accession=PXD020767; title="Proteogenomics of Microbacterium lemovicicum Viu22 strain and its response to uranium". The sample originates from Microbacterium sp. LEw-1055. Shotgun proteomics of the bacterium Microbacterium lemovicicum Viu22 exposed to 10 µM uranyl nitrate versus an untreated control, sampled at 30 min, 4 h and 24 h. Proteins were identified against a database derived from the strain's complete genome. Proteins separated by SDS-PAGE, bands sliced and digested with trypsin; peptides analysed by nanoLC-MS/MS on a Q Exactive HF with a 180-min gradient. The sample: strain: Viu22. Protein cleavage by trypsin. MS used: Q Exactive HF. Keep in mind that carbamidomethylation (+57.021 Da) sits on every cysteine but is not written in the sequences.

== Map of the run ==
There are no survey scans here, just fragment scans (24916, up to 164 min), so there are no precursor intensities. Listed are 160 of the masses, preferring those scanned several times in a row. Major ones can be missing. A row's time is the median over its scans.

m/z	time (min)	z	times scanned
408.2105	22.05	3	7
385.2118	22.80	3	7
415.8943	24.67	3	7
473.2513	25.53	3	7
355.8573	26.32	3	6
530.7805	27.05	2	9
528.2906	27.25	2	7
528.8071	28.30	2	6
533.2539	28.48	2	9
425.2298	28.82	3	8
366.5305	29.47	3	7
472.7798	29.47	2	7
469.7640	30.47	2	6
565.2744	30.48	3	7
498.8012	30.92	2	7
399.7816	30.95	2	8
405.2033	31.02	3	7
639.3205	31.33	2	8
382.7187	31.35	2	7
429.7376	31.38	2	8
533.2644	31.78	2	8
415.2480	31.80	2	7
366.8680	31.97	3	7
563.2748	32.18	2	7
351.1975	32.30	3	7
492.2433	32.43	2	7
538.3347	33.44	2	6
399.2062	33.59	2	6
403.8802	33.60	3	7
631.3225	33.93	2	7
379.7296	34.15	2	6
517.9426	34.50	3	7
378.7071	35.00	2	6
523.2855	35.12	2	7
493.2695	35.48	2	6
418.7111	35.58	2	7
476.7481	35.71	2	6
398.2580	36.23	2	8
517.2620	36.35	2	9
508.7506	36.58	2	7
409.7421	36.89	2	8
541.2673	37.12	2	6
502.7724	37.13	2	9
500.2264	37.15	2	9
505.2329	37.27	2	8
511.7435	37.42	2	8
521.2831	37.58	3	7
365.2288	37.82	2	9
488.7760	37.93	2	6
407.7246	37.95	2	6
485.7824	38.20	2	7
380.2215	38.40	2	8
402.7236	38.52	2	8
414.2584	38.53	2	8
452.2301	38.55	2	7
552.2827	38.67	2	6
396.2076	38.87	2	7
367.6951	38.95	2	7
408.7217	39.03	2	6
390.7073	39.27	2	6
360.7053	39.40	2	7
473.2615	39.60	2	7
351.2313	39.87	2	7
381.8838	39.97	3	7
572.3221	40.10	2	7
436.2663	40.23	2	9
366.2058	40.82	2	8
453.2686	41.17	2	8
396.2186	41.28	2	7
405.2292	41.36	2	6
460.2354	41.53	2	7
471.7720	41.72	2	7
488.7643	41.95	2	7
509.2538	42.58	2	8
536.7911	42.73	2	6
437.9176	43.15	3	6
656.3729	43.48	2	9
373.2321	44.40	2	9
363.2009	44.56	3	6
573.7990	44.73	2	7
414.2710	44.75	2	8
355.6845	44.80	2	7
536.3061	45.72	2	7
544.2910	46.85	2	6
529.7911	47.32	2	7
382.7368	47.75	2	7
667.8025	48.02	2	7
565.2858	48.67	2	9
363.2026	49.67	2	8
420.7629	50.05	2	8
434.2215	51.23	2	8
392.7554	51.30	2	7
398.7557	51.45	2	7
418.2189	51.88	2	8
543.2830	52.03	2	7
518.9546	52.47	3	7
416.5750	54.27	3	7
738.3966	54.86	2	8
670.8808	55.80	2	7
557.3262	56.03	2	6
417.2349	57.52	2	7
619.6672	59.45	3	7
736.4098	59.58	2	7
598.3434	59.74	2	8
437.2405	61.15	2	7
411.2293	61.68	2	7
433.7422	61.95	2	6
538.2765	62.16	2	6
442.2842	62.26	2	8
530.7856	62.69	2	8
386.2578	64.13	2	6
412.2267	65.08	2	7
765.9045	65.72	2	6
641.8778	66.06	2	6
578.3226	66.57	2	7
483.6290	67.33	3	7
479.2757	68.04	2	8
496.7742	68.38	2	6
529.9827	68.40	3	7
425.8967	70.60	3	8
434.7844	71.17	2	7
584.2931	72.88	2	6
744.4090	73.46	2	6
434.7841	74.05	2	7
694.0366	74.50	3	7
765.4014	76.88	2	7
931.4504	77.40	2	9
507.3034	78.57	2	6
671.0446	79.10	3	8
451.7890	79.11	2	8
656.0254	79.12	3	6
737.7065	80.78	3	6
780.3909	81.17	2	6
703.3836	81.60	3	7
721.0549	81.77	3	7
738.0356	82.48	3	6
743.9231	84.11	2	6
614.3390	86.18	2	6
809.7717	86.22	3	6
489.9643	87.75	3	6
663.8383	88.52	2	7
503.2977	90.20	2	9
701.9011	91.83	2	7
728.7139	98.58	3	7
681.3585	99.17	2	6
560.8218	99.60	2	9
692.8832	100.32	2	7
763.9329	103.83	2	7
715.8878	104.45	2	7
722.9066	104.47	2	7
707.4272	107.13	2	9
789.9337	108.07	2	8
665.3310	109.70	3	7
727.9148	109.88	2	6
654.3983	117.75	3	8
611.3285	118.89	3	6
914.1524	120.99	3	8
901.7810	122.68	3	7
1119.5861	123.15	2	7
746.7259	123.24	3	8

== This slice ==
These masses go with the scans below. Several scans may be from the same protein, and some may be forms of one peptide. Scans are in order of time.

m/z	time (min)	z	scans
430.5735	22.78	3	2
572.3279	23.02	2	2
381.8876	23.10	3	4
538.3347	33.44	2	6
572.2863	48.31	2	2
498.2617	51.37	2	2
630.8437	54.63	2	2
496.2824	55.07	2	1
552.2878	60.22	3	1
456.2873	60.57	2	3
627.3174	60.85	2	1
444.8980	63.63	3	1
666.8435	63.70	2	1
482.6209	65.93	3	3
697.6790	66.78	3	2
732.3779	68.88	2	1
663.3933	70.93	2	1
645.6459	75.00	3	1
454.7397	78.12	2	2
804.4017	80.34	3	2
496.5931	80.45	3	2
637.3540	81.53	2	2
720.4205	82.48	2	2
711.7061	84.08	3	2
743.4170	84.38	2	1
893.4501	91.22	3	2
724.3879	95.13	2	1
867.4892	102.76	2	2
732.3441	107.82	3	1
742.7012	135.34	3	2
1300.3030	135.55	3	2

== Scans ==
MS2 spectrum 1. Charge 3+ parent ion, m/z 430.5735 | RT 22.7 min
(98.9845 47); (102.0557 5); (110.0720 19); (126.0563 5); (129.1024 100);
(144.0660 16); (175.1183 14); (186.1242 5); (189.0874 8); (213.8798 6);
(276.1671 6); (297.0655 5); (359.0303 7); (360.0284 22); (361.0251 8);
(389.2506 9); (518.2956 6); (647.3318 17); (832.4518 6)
Proposed sequence: DTKLGKEEITR - 0.99
Ion assignments: y5 = 647.3318; y1 = 175.1183; y3 = 389.2506; a2 = 189.0874; y4 = 518.2956; y2 = 276.1671; y7 = 832.4518; y3-H2O^2 = 186.1242; immonium E = 102.0557

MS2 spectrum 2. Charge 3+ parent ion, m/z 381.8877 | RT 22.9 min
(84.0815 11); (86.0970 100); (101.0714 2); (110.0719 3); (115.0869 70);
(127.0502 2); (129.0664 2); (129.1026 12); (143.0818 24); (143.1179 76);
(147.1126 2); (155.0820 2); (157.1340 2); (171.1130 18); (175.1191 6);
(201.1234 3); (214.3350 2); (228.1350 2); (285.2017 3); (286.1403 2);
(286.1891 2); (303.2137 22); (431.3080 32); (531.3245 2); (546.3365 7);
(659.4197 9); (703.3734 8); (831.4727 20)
Proposed sequence: AAGLGDLDKRK - 0.99
Ion assignments: immonium L/I = 86.0970; int. GL-CO = 143.1179; a2 = 115.0869; y3 = 431.3080; b2 = 143.0818; y2 = 303.2137; y7 = 831.4727; int. GL = 171.1130; y1-H2O = 129.1026; immonium K-NH3 = 84.0815; y5 = 659.4197; y4 = 546.3365; y2-H2O = 285.2017; int. LGD = 286.1403; int. AG = 129.0664; int. AG-CO = 101.0714; y1 = 147.1126; int. GLG = 228.1350; y2-NH3 = 286.1891

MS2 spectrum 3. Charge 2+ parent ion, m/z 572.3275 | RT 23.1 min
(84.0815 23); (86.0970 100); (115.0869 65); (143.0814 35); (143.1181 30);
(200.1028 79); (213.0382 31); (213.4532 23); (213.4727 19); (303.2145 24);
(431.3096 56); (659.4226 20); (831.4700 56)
The same neutral mass as scan 2, in a different charge state and at about the same time. Shared peaks include scan 2's b2, y2, y3, y5 and y7.
Proposed sequence: AAGLGDLDKRK - 0.99
Ion assignments: immonium L/I = 86.0970; b3 = 200.1028; a2 = 115.0869; y3 = 431.3096; y7 = 831.4700; b2 = 143.0814; y2 = 303.2145; immonium K-NH3 = 84.0815; y5 = 659.4226

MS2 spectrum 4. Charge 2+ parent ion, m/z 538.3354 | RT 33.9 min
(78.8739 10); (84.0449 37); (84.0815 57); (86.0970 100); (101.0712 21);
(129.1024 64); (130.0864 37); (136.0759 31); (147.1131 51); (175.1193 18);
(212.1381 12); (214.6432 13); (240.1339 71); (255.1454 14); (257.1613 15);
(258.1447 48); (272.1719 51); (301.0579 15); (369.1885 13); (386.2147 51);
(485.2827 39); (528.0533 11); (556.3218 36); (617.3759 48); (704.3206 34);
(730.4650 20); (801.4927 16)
Proposed sequence: RVVVYIAQK - 0.99
Ion assignments: immonium L/I = 86.0970; y1-H2O = 129.1024; immonium K-NH3 = 84.0815; y1 = 147.1131; b5 = 617.3759; y2-NH3 = 258.1447; immonium Q-NH3 = 84.0449; y1-NH3 = 130.0864; immonium Y = 136.0759; immonium Q = 101.0712; b6 = 730.4650; b7 = 801.4927; y2-H2O = 257.1613

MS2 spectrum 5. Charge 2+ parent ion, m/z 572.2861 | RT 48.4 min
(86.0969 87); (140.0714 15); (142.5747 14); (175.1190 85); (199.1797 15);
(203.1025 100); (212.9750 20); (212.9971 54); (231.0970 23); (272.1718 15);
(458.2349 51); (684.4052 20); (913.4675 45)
Proposed sequence: TEGGDLLPADR - 0.90
Ion assignments: a2 = 203.1025; immonium L/I = 86.0969; y1 = 175.1190; y4 = 458.2349; y9 = 913.4675; b2 = 231.0970; y6 = 684.4052

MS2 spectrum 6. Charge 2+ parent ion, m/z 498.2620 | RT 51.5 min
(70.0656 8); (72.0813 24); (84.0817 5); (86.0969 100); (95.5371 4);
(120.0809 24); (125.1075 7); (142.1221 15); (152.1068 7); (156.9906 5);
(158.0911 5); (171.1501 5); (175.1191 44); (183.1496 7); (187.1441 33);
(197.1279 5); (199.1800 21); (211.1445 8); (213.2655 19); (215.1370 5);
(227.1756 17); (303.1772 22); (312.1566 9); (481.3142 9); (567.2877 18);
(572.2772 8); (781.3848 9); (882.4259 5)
Proposed sequence: LTDVTSGFR - 0.99
Ion assignments: immonium L/I = 86.0969; y1 = 175.1191; a2 = 187.1441; immonium V = 72.0813; immonium F = 120.0809; y5 = 567.2877; y7 = 781.3848; b3-H2O = 312.1566; b2 = 215.1370; y1-NH3 = 158.0911; y8 = 882.4259; b2-H2O = 197.1279

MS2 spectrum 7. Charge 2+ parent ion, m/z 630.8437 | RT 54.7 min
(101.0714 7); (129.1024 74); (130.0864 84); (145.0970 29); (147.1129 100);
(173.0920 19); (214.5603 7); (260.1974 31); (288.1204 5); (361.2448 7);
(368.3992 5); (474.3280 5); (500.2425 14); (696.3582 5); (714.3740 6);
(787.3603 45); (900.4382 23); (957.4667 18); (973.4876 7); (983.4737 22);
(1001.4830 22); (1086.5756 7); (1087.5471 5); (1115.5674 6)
Proposed sequence: TADLRDDITLK - 0.99
Ion assignments: y1 = 147.1129; y1-NH3 = 130.0864; y1-H2O = 129.1024; b7 = 787.3603; y2 = 260.1974; a2 = 145.0970; b8 = 900.4382; b9-H2O = 983.4737; b9 = 1001.4830; b2 = 173.0920; y3 = 361.2448; y4 = 474.3280; b3 = 288.1204

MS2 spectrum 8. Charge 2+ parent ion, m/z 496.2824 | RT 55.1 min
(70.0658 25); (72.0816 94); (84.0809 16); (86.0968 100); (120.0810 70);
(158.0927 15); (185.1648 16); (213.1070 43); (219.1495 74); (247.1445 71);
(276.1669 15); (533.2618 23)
Proposed sequence: VFIVGAETR - 0.90
Ion assignments: immonium L/I = 86.0968; immonium V = 72.0816; a2 = 219.1495; b2 = 247.1445; immonium F = 120.0810; y5 = 533.2618; y1-NH3 = 158.0927; y2 = 276.1669

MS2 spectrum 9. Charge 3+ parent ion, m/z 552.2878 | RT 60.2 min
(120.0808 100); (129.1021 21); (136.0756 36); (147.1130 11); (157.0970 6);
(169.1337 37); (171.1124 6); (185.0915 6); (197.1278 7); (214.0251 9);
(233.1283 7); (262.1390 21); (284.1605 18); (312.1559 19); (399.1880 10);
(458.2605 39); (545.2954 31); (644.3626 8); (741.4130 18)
Proposed sequence: TPYKGGYFPVSPVDK - 0.90
Ion assignments: immonium F = 120.0808; y4 = 458.2605; int. PV-CO = 169.1337; immonium Y = 136.0756; y5 = 545.2954; y2 = 262.1390; y1-H2O = 129.1021; int. PVD = 312.1559; y7 = 741.4130; int. PVS = 284.1605; y1 = 147.1130; int. SPVD = 399.1880; y6 = 644.3626; int. PV = 197.1278; a2 = 171.1124; int. SP-CO = 157.0970; int. SP = 185.0915

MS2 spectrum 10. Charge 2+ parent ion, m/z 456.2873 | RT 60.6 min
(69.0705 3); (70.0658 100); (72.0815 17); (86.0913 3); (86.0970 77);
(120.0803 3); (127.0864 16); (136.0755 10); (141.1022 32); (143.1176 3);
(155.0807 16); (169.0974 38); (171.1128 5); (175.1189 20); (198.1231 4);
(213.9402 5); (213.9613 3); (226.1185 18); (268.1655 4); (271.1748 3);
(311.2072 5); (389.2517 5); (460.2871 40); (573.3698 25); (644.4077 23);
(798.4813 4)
Proposed sequence: LGPAIATLR - 0.99
Ion assignments: immonium P = 70.0658; immonium L/I = 86.0970; y4 = 460.2871; int. PA = 169.0974; int. PA-CO = 141.1022; y5 = 573.3698; y6 = 644.4077; y1 = 175.1189; int. GPA = 226.1185; int. GP-CO = 127.0864; int. GP = 155.0807; b2 = 171.1128; y3 = 389.2517; b3 = 268.1655; y8 = 798.4813; a2 = 143.1176; y2-NH3 = 271.1748

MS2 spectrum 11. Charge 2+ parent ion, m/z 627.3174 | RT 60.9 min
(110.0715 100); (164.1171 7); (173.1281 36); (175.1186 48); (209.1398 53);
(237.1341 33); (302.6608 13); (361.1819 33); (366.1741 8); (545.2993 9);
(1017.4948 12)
Proposed sequence: HVEILWDGER - 0.90
Ion assignments: immonium H = 110.0715; a2 = 209.1398; y1 = 175.1186; y3 = 361.1819; b2 = 237.1341; y8 = 1017.4948; b3 = 366.1741

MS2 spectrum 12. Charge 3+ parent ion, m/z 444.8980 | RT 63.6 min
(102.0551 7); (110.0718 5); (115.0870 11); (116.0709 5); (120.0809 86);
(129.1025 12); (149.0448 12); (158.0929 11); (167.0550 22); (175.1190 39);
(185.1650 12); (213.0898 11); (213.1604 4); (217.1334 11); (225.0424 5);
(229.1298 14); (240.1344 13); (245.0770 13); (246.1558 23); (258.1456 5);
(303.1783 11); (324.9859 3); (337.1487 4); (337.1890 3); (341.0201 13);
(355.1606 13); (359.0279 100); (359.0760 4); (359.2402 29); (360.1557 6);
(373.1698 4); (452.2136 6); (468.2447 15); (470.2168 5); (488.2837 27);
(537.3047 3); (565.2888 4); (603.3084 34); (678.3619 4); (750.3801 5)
Proposed sequence: EKDIPFDELAR - 0.99
Ion assignments: immonium F = 120.0809; y1 = 175.1190; y5 = 603.3084; y3 = 359.2402; y4 = 488.2837; y2 = 246.1558; b4-H2O = 468.2447; y2-NH3 = 229.1298; int. DE = 245.0770; b2-H2O = 240.1344; b3-H2O = 355.1606; y1-NH3 = 158.0929; a1 = 102.0551; int. PFD = 360.1557; b2 = 258.1456; y6 = 750.3801; b3 = 373.1698

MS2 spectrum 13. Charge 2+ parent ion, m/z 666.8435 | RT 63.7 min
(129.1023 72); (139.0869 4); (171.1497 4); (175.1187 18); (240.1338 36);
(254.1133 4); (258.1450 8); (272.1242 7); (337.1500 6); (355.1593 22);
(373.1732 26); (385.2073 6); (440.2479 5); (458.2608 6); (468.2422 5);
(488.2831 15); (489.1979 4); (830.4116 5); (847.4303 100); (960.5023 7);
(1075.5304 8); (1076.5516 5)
Same neutral mass as scan 12, in a different charge state and at about the same time. The peaks in common include scan 12's b2, b3, y1 and y4.
Proposed sequence: EKDIPFDELAR - 0.99
Ion assignments: y7 = 847.4303; b2-H2O = 240.1338; b3 = 373.1732; b3-H2O = 355.1593; y1 = 175.1187; y4 = 488.2831; b2 = 258.1450; y7-NH3 = 830.4116; b4-H2O = 468.2422; int. PFDE = 489.1979

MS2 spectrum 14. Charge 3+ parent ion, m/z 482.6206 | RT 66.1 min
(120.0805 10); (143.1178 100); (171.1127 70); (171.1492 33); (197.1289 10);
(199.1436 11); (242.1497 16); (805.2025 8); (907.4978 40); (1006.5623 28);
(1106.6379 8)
Proposed sequence: VAAVVVTFNRLEK - 0.90
Ion assignments: a2 = 143.1178; b2 = 171.1127; y7 = 907.4978; int. VV-CO = 171.1492; y8 = 1006.5623; b3 = 242.1497; int. VV = 199.1436; immonium F = 120.0805

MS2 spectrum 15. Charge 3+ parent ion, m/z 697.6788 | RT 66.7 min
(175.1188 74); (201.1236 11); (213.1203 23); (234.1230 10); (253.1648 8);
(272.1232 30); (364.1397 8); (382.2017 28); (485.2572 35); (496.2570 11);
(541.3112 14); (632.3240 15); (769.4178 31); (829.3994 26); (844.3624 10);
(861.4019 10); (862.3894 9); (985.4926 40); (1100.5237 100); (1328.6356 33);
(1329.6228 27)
Proposed sequence: AAEIRLDTDDIDNFGNRR - 0.90
Ion assignments: b10 = 1100.5237; y1 = 175.1188; b9 = 985.4926; y4-NH3 = 485.2572; b12 = 1328.6356; b7 = 769.4178; b3 = 272.1232; y6^2 = 382.2017; y5-NH3 = 632.3240; b5 = 541.3112; y8^2 = 496.2570; y7-NH3 = 861.4019

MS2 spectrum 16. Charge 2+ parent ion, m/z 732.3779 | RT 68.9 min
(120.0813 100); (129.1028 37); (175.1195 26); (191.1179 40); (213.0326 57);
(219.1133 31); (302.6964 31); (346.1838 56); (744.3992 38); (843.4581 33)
Proposed sequence: FASSEVVLVADGNR - 0.90
Ion assignments: immonium F = 120.0813; y3 = 346.1838; a2 = 191.1179; y7 = 744.3992; b2 = 219.1133; y1 = 175.1195

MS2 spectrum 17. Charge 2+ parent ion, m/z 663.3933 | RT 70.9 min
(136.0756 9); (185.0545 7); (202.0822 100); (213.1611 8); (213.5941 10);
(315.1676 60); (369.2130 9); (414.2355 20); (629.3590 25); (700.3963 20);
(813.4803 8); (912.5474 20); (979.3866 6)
Proposed sequence: SNLVVLAGPTAVGK - 0.90
Ion assignments: b2 = 202.0822; b3 = 315.1676; y7 = 629.3590; b4 = 414.2355; y10 = 912.5474; y8 = 700.3963; int. PTAV = 369.2130; y9 = 813.4803; int. LV = 213.1611; b2-NH3 = 185.0545

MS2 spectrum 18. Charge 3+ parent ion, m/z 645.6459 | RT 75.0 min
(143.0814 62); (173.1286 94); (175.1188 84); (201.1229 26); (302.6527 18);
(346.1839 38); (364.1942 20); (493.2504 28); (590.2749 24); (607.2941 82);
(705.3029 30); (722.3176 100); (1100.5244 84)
Proposed sequence: AAEIRLDTDDIDNFGNR - 0.90
Ion assignments: y6 = 722.3176; b10 = 1100.5244; y1 = 175.1188; y5 = 607.2941; b2 = 143.0814; y3 = 346.1839; y6-NH3 = 705.3029; y4 = 493.2504; y5-NH3 = 590.2749

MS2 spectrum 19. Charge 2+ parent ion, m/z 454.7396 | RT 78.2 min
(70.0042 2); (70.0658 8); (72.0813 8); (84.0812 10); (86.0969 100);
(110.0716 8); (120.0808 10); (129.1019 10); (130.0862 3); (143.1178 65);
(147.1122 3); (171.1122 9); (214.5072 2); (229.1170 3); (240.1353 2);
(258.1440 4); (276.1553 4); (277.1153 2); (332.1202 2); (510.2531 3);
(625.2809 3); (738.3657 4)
Proposed sequence: GLLDSFEK - 0.99
Ion assignments: immonium L/I = 86.0969; a2 = 143.1178; y1-H2O = 129.1019; immonium F = 120.0808; immonium K-NH3 = 84.0812; b2 = 171.1122; y6 = 738.3657; y2 = 276.1553; y2-H2O = 258.1440; int. LD = 229.1170; y1 = 147.1122; y1-NH3 = 130.0862; y5 = 625.2809; y4 = 510.2531; int. FE = 277.1153

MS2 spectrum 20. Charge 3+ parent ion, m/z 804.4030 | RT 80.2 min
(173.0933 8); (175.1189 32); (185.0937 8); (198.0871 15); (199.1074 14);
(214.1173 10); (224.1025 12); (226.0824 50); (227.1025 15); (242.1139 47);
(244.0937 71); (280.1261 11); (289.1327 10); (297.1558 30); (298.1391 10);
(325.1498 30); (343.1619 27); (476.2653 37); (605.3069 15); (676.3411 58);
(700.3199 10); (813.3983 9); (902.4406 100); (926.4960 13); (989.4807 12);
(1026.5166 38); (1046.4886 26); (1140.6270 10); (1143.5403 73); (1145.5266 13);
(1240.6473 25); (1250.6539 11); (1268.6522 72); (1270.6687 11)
Proposed sequence: ENVLLGREDLEPGSPEAEAVMR - 0.99
Ion assignments: y8 = 902.4406; y11 = 1143.5403; b11 = 1268.6522; b2 = 244.0937; y6 = 676.3411; b2-H2O = 226.0824; int. PGS = 242.1139; b9 = 1026.5166; y4 = 476.2653; y1 = 175.1189; b3-H2O = 325.1498; b3 = 343.1619; y10 = 1046.4886; a11 = 1240.6473; y5 = 605.3069; int. EP = 227.1025; int. EP-CO = 199.1074; y9 = 989.4807; int. PGS-H2O = 224.1025; b11-H2O = 1250.6539; int. PEA = 298.1391; int. NV = 214.1173; y2-NH3 = 289.1327; int. SP = 185.0937

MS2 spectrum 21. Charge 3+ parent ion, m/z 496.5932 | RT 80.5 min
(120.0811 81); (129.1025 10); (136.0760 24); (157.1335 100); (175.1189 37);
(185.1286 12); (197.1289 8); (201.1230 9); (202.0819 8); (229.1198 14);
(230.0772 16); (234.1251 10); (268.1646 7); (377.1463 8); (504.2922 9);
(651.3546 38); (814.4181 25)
Proposed sequence: ALLDNFYFNSKR - 0.90
Ion assignments: a2 = 157.1335; immonium F = 120.0811; y5 = 651.3546; y1 = 175.1189; y6 = 814.4181; immonium Y = 136.0760; int. DN = 230.0772; int. LD = 229.1198; b2 = 185.1286; int. LD-CO = 201.1230; y4 = 504.2922; int. NS = 202.0819; int. DNF = 377.1463

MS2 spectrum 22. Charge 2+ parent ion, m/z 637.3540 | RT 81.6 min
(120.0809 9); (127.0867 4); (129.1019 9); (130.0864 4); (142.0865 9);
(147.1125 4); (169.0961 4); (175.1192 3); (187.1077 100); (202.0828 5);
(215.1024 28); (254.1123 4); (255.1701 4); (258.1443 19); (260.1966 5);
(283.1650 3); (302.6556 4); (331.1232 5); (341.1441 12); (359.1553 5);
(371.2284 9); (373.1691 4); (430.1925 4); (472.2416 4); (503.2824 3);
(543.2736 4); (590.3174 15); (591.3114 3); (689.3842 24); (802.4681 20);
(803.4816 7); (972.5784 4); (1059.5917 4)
Proposed sequence: DVSGLIVSNELK - 0.99
Ion assignments: a2 = 187.1077; b2 = 215.1024; y6 = 689.3842; y7 = 802.4681; int. SGL = 258.1443; y5 = 590.3174; b4-H2O = 341.1441; y1-H2O = 129.1019; y3-H2O = 371.2284; int. SNE = 331.1232; int. SN = 202.0828; y2 = 260.1966; b4 = 359.1553; b5 = 472.2416; y10 = 1059.5917; y1 = 147.1125; y9 = 972.5784; int. VSNE = 430.1925; y1-NH3 = 130.0864; y4 = 503.2824

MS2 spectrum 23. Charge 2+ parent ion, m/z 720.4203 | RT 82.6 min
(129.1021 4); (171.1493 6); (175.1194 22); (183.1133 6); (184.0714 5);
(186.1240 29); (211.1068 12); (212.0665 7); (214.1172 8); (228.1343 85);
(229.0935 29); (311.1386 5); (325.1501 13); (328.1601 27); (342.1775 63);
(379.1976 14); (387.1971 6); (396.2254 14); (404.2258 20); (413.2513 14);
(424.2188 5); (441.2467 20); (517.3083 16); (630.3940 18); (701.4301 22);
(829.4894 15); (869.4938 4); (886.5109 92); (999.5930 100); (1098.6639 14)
Proposed sequence: INNVLGQALLTQR - 0.99
Ion assignments: y9 = 999.5930; y8 = 886.5109; b2 = 228.1343; b3 = 342.1775; int. NV-CO = 186.1240; int. NN = 229.0935; int. NNV = 328.1601; y6 = 701.4301; y1 = 175.1194; b4 = 441.2467; y3 = 404.2258; y5 = 630.3940; y4 = 517.3083; y7 = 829.4894; y10 = 1098.6639; a4 = 413.2513; b3-NH3 = 325.1501; b2-NH3 = 211.1068; int. NV = 214.1172; y3-NH3 = 387.1971; b4-NH3 = 424.2188

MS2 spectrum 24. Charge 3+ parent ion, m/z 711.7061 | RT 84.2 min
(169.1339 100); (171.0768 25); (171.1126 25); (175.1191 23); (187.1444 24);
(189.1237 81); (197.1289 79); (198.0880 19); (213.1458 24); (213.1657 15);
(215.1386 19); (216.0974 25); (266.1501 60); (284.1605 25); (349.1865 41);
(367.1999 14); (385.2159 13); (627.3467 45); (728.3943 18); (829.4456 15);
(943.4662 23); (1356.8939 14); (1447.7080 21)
Proposed sequence: LRDLETTNTSSGATPVSTIGL - 0.90
Ion assignments: y2 = 189.1237; int. PVS-H2O = 266.1501; b5 = 627.3467; int. PVS = 284.1605; y2-H2O = 171.1126; int. SGA = 216.0974; b14 = 1447.7080; int. SGA-H2O = 198.0880; b6 = 728.3943; b7 = 829.4456; b3 = 385.2159

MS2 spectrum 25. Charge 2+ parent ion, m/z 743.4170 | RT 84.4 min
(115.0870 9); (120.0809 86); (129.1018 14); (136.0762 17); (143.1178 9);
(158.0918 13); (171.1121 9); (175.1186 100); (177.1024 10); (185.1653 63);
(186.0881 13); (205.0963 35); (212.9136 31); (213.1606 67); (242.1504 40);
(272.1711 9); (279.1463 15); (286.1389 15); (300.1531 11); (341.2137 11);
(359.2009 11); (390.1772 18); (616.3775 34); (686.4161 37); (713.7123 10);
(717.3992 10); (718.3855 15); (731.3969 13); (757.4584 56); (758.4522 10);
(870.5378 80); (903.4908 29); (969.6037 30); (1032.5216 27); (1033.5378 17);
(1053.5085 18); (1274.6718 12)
Proposed sequence: VLAGLETADISIGAR - 0.99
Ion assignments: y1 = 175.1186; b2 = 213.1606; a2 = 185.1653; int. LAG = 242.1504; y6 = 616.3775; y9 = 903.4908; y10 = 1032.5216; y1-NH3 = 158.0918; y7 = 731.3969; b4 = 341.2137; int. GLE = 300.1531

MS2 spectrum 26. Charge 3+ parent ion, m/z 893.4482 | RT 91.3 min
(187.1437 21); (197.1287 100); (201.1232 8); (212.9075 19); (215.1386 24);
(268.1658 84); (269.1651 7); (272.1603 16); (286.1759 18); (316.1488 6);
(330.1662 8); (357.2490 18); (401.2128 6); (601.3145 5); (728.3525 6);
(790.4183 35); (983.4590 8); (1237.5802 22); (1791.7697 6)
Proposed sequence: ITAVTDLPVSTDLDAGFGDAGETTRR - 0.60
Ion assignments: b2-H2O = 197.1287; b3-H2O = 268.1658; y7 = 790.4183; b2 = 215.1386; y12 = 1237.5802; a2 = 187.1437; b3 = 286.1759; int. TAV = 272.1603; int. TDL = 330.1662; int. VT = 201.1232; int. VTD = 316.1488; b6 = 601.3145

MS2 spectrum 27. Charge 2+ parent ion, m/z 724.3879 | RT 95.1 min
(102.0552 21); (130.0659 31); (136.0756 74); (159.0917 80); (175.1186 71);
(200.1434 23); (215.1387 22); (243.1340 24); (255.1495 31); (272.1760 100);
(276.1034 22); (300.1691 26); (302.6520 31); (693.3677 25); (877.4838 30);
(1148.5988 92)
Proposed sequence: WLAEAALAYGVAGR - 0.90
Ion assignments: a2 = 272.1760; y12 = 1148.5988; immonium W = 159.0917; immonium Y = 136.0756; y1 = 175.1186; y9 = 877.4838; b2 = 300.1691; y7 = 693.3677; immonium E = 102.0552

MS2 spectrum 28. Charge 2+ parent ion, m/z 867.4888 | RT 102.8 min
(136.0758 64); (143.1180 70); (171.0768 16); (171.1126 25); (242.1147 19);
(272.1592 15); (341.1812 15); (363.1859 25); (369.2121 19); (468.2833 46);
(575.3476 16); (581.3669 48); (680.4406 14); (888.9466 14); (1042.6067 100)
Proposed sequence: GITSAYVPLSAVLVSEK - 0.90
Ion assignments: y10 = 1042.6067; a2 = 143.1180; immonium Y = 136.0758; int. PLSAVL = 581.3669; int. PLSAV = 468.2833; b2 = 171.1126; y3 = 363.1859; int. PLSA = 369.2121; y5 = 575.3476; b3 = 272.1592; b4-H2O = 341.1812

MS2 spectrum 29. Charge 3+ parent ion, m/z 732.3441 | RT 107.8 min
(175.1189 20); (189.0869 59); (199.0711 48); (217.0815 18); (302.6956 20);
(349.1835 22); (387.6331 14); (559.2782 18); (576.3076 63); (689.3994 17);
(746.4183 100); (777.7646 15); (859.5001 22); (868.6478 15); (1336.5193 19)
Proposed sequence: DTDDDAFRAAEELGINISSR - 0.90
Ion assignments: y7 = 746.4183; y5 = 576.3076; a2 = 189.0869; b2-H2O = 199.0711; y3 = 349.1835; y8 = 859.5001; y1 = 175.1189; b12 = 1336.5193; b2 = 217.0815; y5-NH3 = 559.2782; y6 = 689.3994

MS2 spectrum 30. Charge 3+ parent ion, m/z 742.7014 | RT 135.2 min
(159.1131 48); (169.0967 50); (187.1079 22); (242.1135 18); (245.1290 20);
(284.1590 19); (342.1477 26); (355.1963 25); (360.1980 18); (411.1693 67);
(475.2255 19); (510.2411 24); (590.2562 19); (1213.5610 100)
Proposed sequence: [-17.0265]-QMVSVATSLIPFLEHDDANR - 0.90
Ion assignments: y10 = 1213.5610; b4-H2O = 411.1693; int. VS-H2O = 169.0967; int. VS-CO = 159.1131; b3 = 342.1477; b5-H2O = 510.2411; int. VS = 187.1079; int. PF = 245.1290; y4 = 475.2255; y5 = 590.2562; y3 = 360.1980

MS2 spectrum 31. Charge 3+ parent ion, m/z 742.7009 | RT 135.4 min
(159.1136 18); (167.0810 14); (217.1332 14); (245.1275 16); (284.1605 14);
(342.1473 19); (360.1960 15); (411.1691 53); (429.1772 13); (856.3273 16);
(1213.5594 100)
Same precursor as scan 30 and at about the same time. Shared peaks include that scan's b3, y3 and y10.
Proposed sequence: [-17.0265]-QMVSVATSLIPFLEHDDANR - 0.60
Ion assignments: y10 = 1213.5594; b4-H2O = 411.1691; b3 = 342.1473; int. PF = 245.1275; y3 = 360.1960; int. PF-CO = 217.1332; b4 = 429.1772

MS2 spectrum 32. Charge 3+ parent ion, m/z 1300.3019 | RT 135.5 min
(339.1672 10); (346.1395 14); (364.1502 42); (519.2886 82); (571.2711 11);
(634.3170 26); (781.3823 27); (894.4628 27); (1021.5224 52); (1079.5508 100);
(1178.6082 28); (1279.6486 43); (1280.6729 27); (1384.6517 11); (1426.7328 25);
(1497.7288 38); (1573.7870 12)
Proposed sequence: FTDLPGVQQHFNIPASTVDEEFFTVGQLFDGSSIR - 0.90
Ion assignments: y10 = 1079.5508; y5 = 519.2886; y12 = 1279.6486; b3 = 364.1502; b13 = 1497.7288; y11 = 1178.6082; y7 = 781.3823; y8 = 894.4628; y6 = 634.3170; y13 = 1426.7328; b3-H2O = 346.1395; y14 = 1573.7870; b12 = 1384.6517; int. PASTVD = 571.2711

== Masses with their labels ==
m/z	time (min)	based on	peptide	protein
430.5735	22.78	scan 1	DTKLGKEEITR	rpoB
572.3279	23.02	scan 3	AAGLGDLDKRK	-
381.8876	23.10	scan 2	AAGLGDLDKRK	-
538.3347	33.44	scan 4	RVVVYIAQK	rpoB
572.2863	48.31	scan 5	TEGGDLLPADR	-
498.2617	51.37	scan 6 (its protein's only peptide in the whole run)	LTDVTSGFR	Glycosyl transferase family 2 (A0A4Y4BAC8) (rests on one peptide)
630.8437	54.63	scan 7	TADLRDDITLK	glnA
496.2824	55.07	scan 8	VFIVGAETR	-
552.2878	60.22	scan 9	TPYKGGYFPVSPVDK	glnA
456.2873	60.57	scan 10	LGPAIATLR	-
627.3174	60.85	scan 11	HVEILWDGER	DUF2662 domain-containing protein (A0A2T7WUU7)
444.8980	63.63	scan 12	EKDIPFDELAR	-
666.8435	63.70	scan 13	EKDIPFDELAR	-
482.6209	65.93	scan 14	VAAVVVTFNRLEK	-
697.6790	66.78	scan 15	AAEIRLDTDDIDNFGNRR	rpoB
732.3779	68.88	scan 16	FASSEVVLVADGNR	-
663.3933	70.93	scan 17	SNLVVLAGPTAVGK	-
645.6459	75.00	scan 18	AAEIRLDTDDIDNFGNR	rpoB
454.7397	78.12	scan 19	GLLDSFEK	DUF2662 domain-containing protein (A0A2T7WUU7)
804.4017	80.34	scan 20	ENVLLGREDLEPGSPEAEAVMR	-
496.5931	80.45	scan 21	ALLDNFYFNSKR	rpoB
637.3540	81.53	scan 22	DVSGLIVSNELK	-
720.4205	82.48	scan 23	INNVLGQALLTQR	-
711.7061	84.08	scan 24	LRDLETTNTSSGATPVSTIGL	-
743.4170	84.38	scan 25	VLAGLETADISIGAR	-
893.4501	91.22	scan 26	ITAVTDLPVSTDLDAGFGDAGETTRR (uncertain)	-
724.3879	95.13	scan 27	WLAEAALAYGVAGR	-
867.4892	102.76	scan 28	GITSAYVPLSAVLVSEK	-
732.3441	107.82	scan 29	DTDDDAFRAAEELGINISSR	rpoB
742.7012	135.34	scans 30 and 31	[-17.0265]-QMVSVATSLIPFLEHDDANR	rpoB
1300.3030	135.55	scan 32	FTDLPGVQQHFNIPASTVDEEFFTVGQLFDGSSIR	glnA

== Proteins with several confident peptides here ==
- Scans 1, 4, 15, 18, 21, 29 and 30: 7 peptides of DNA-directed RNA polymerase subunit beta (rpoB, A0A4Y3QKB9, Microbacterium testaceum). These scans cover residues 282-293, 349-366, 575-594, 751-761, 859-867 and 1137-1156 of its 1165 residues. Scan 31 may belong here too.
- Scans 7, 9 and 32: 3 peptides of Glutamine synthetase (glnA, A0A2T7W6B0, Microbacterium testaceum). These scans cover residues 24-58 and 176-201 of its 474 residues.
- Scans 11 and 19: 2 peptides of DUF2662 domain-containing protein (DC432_03940, A0A2T7WUU7, Microbacterium testaceum). These scans cover residues 2-9 and 167-176 of its 245 residues.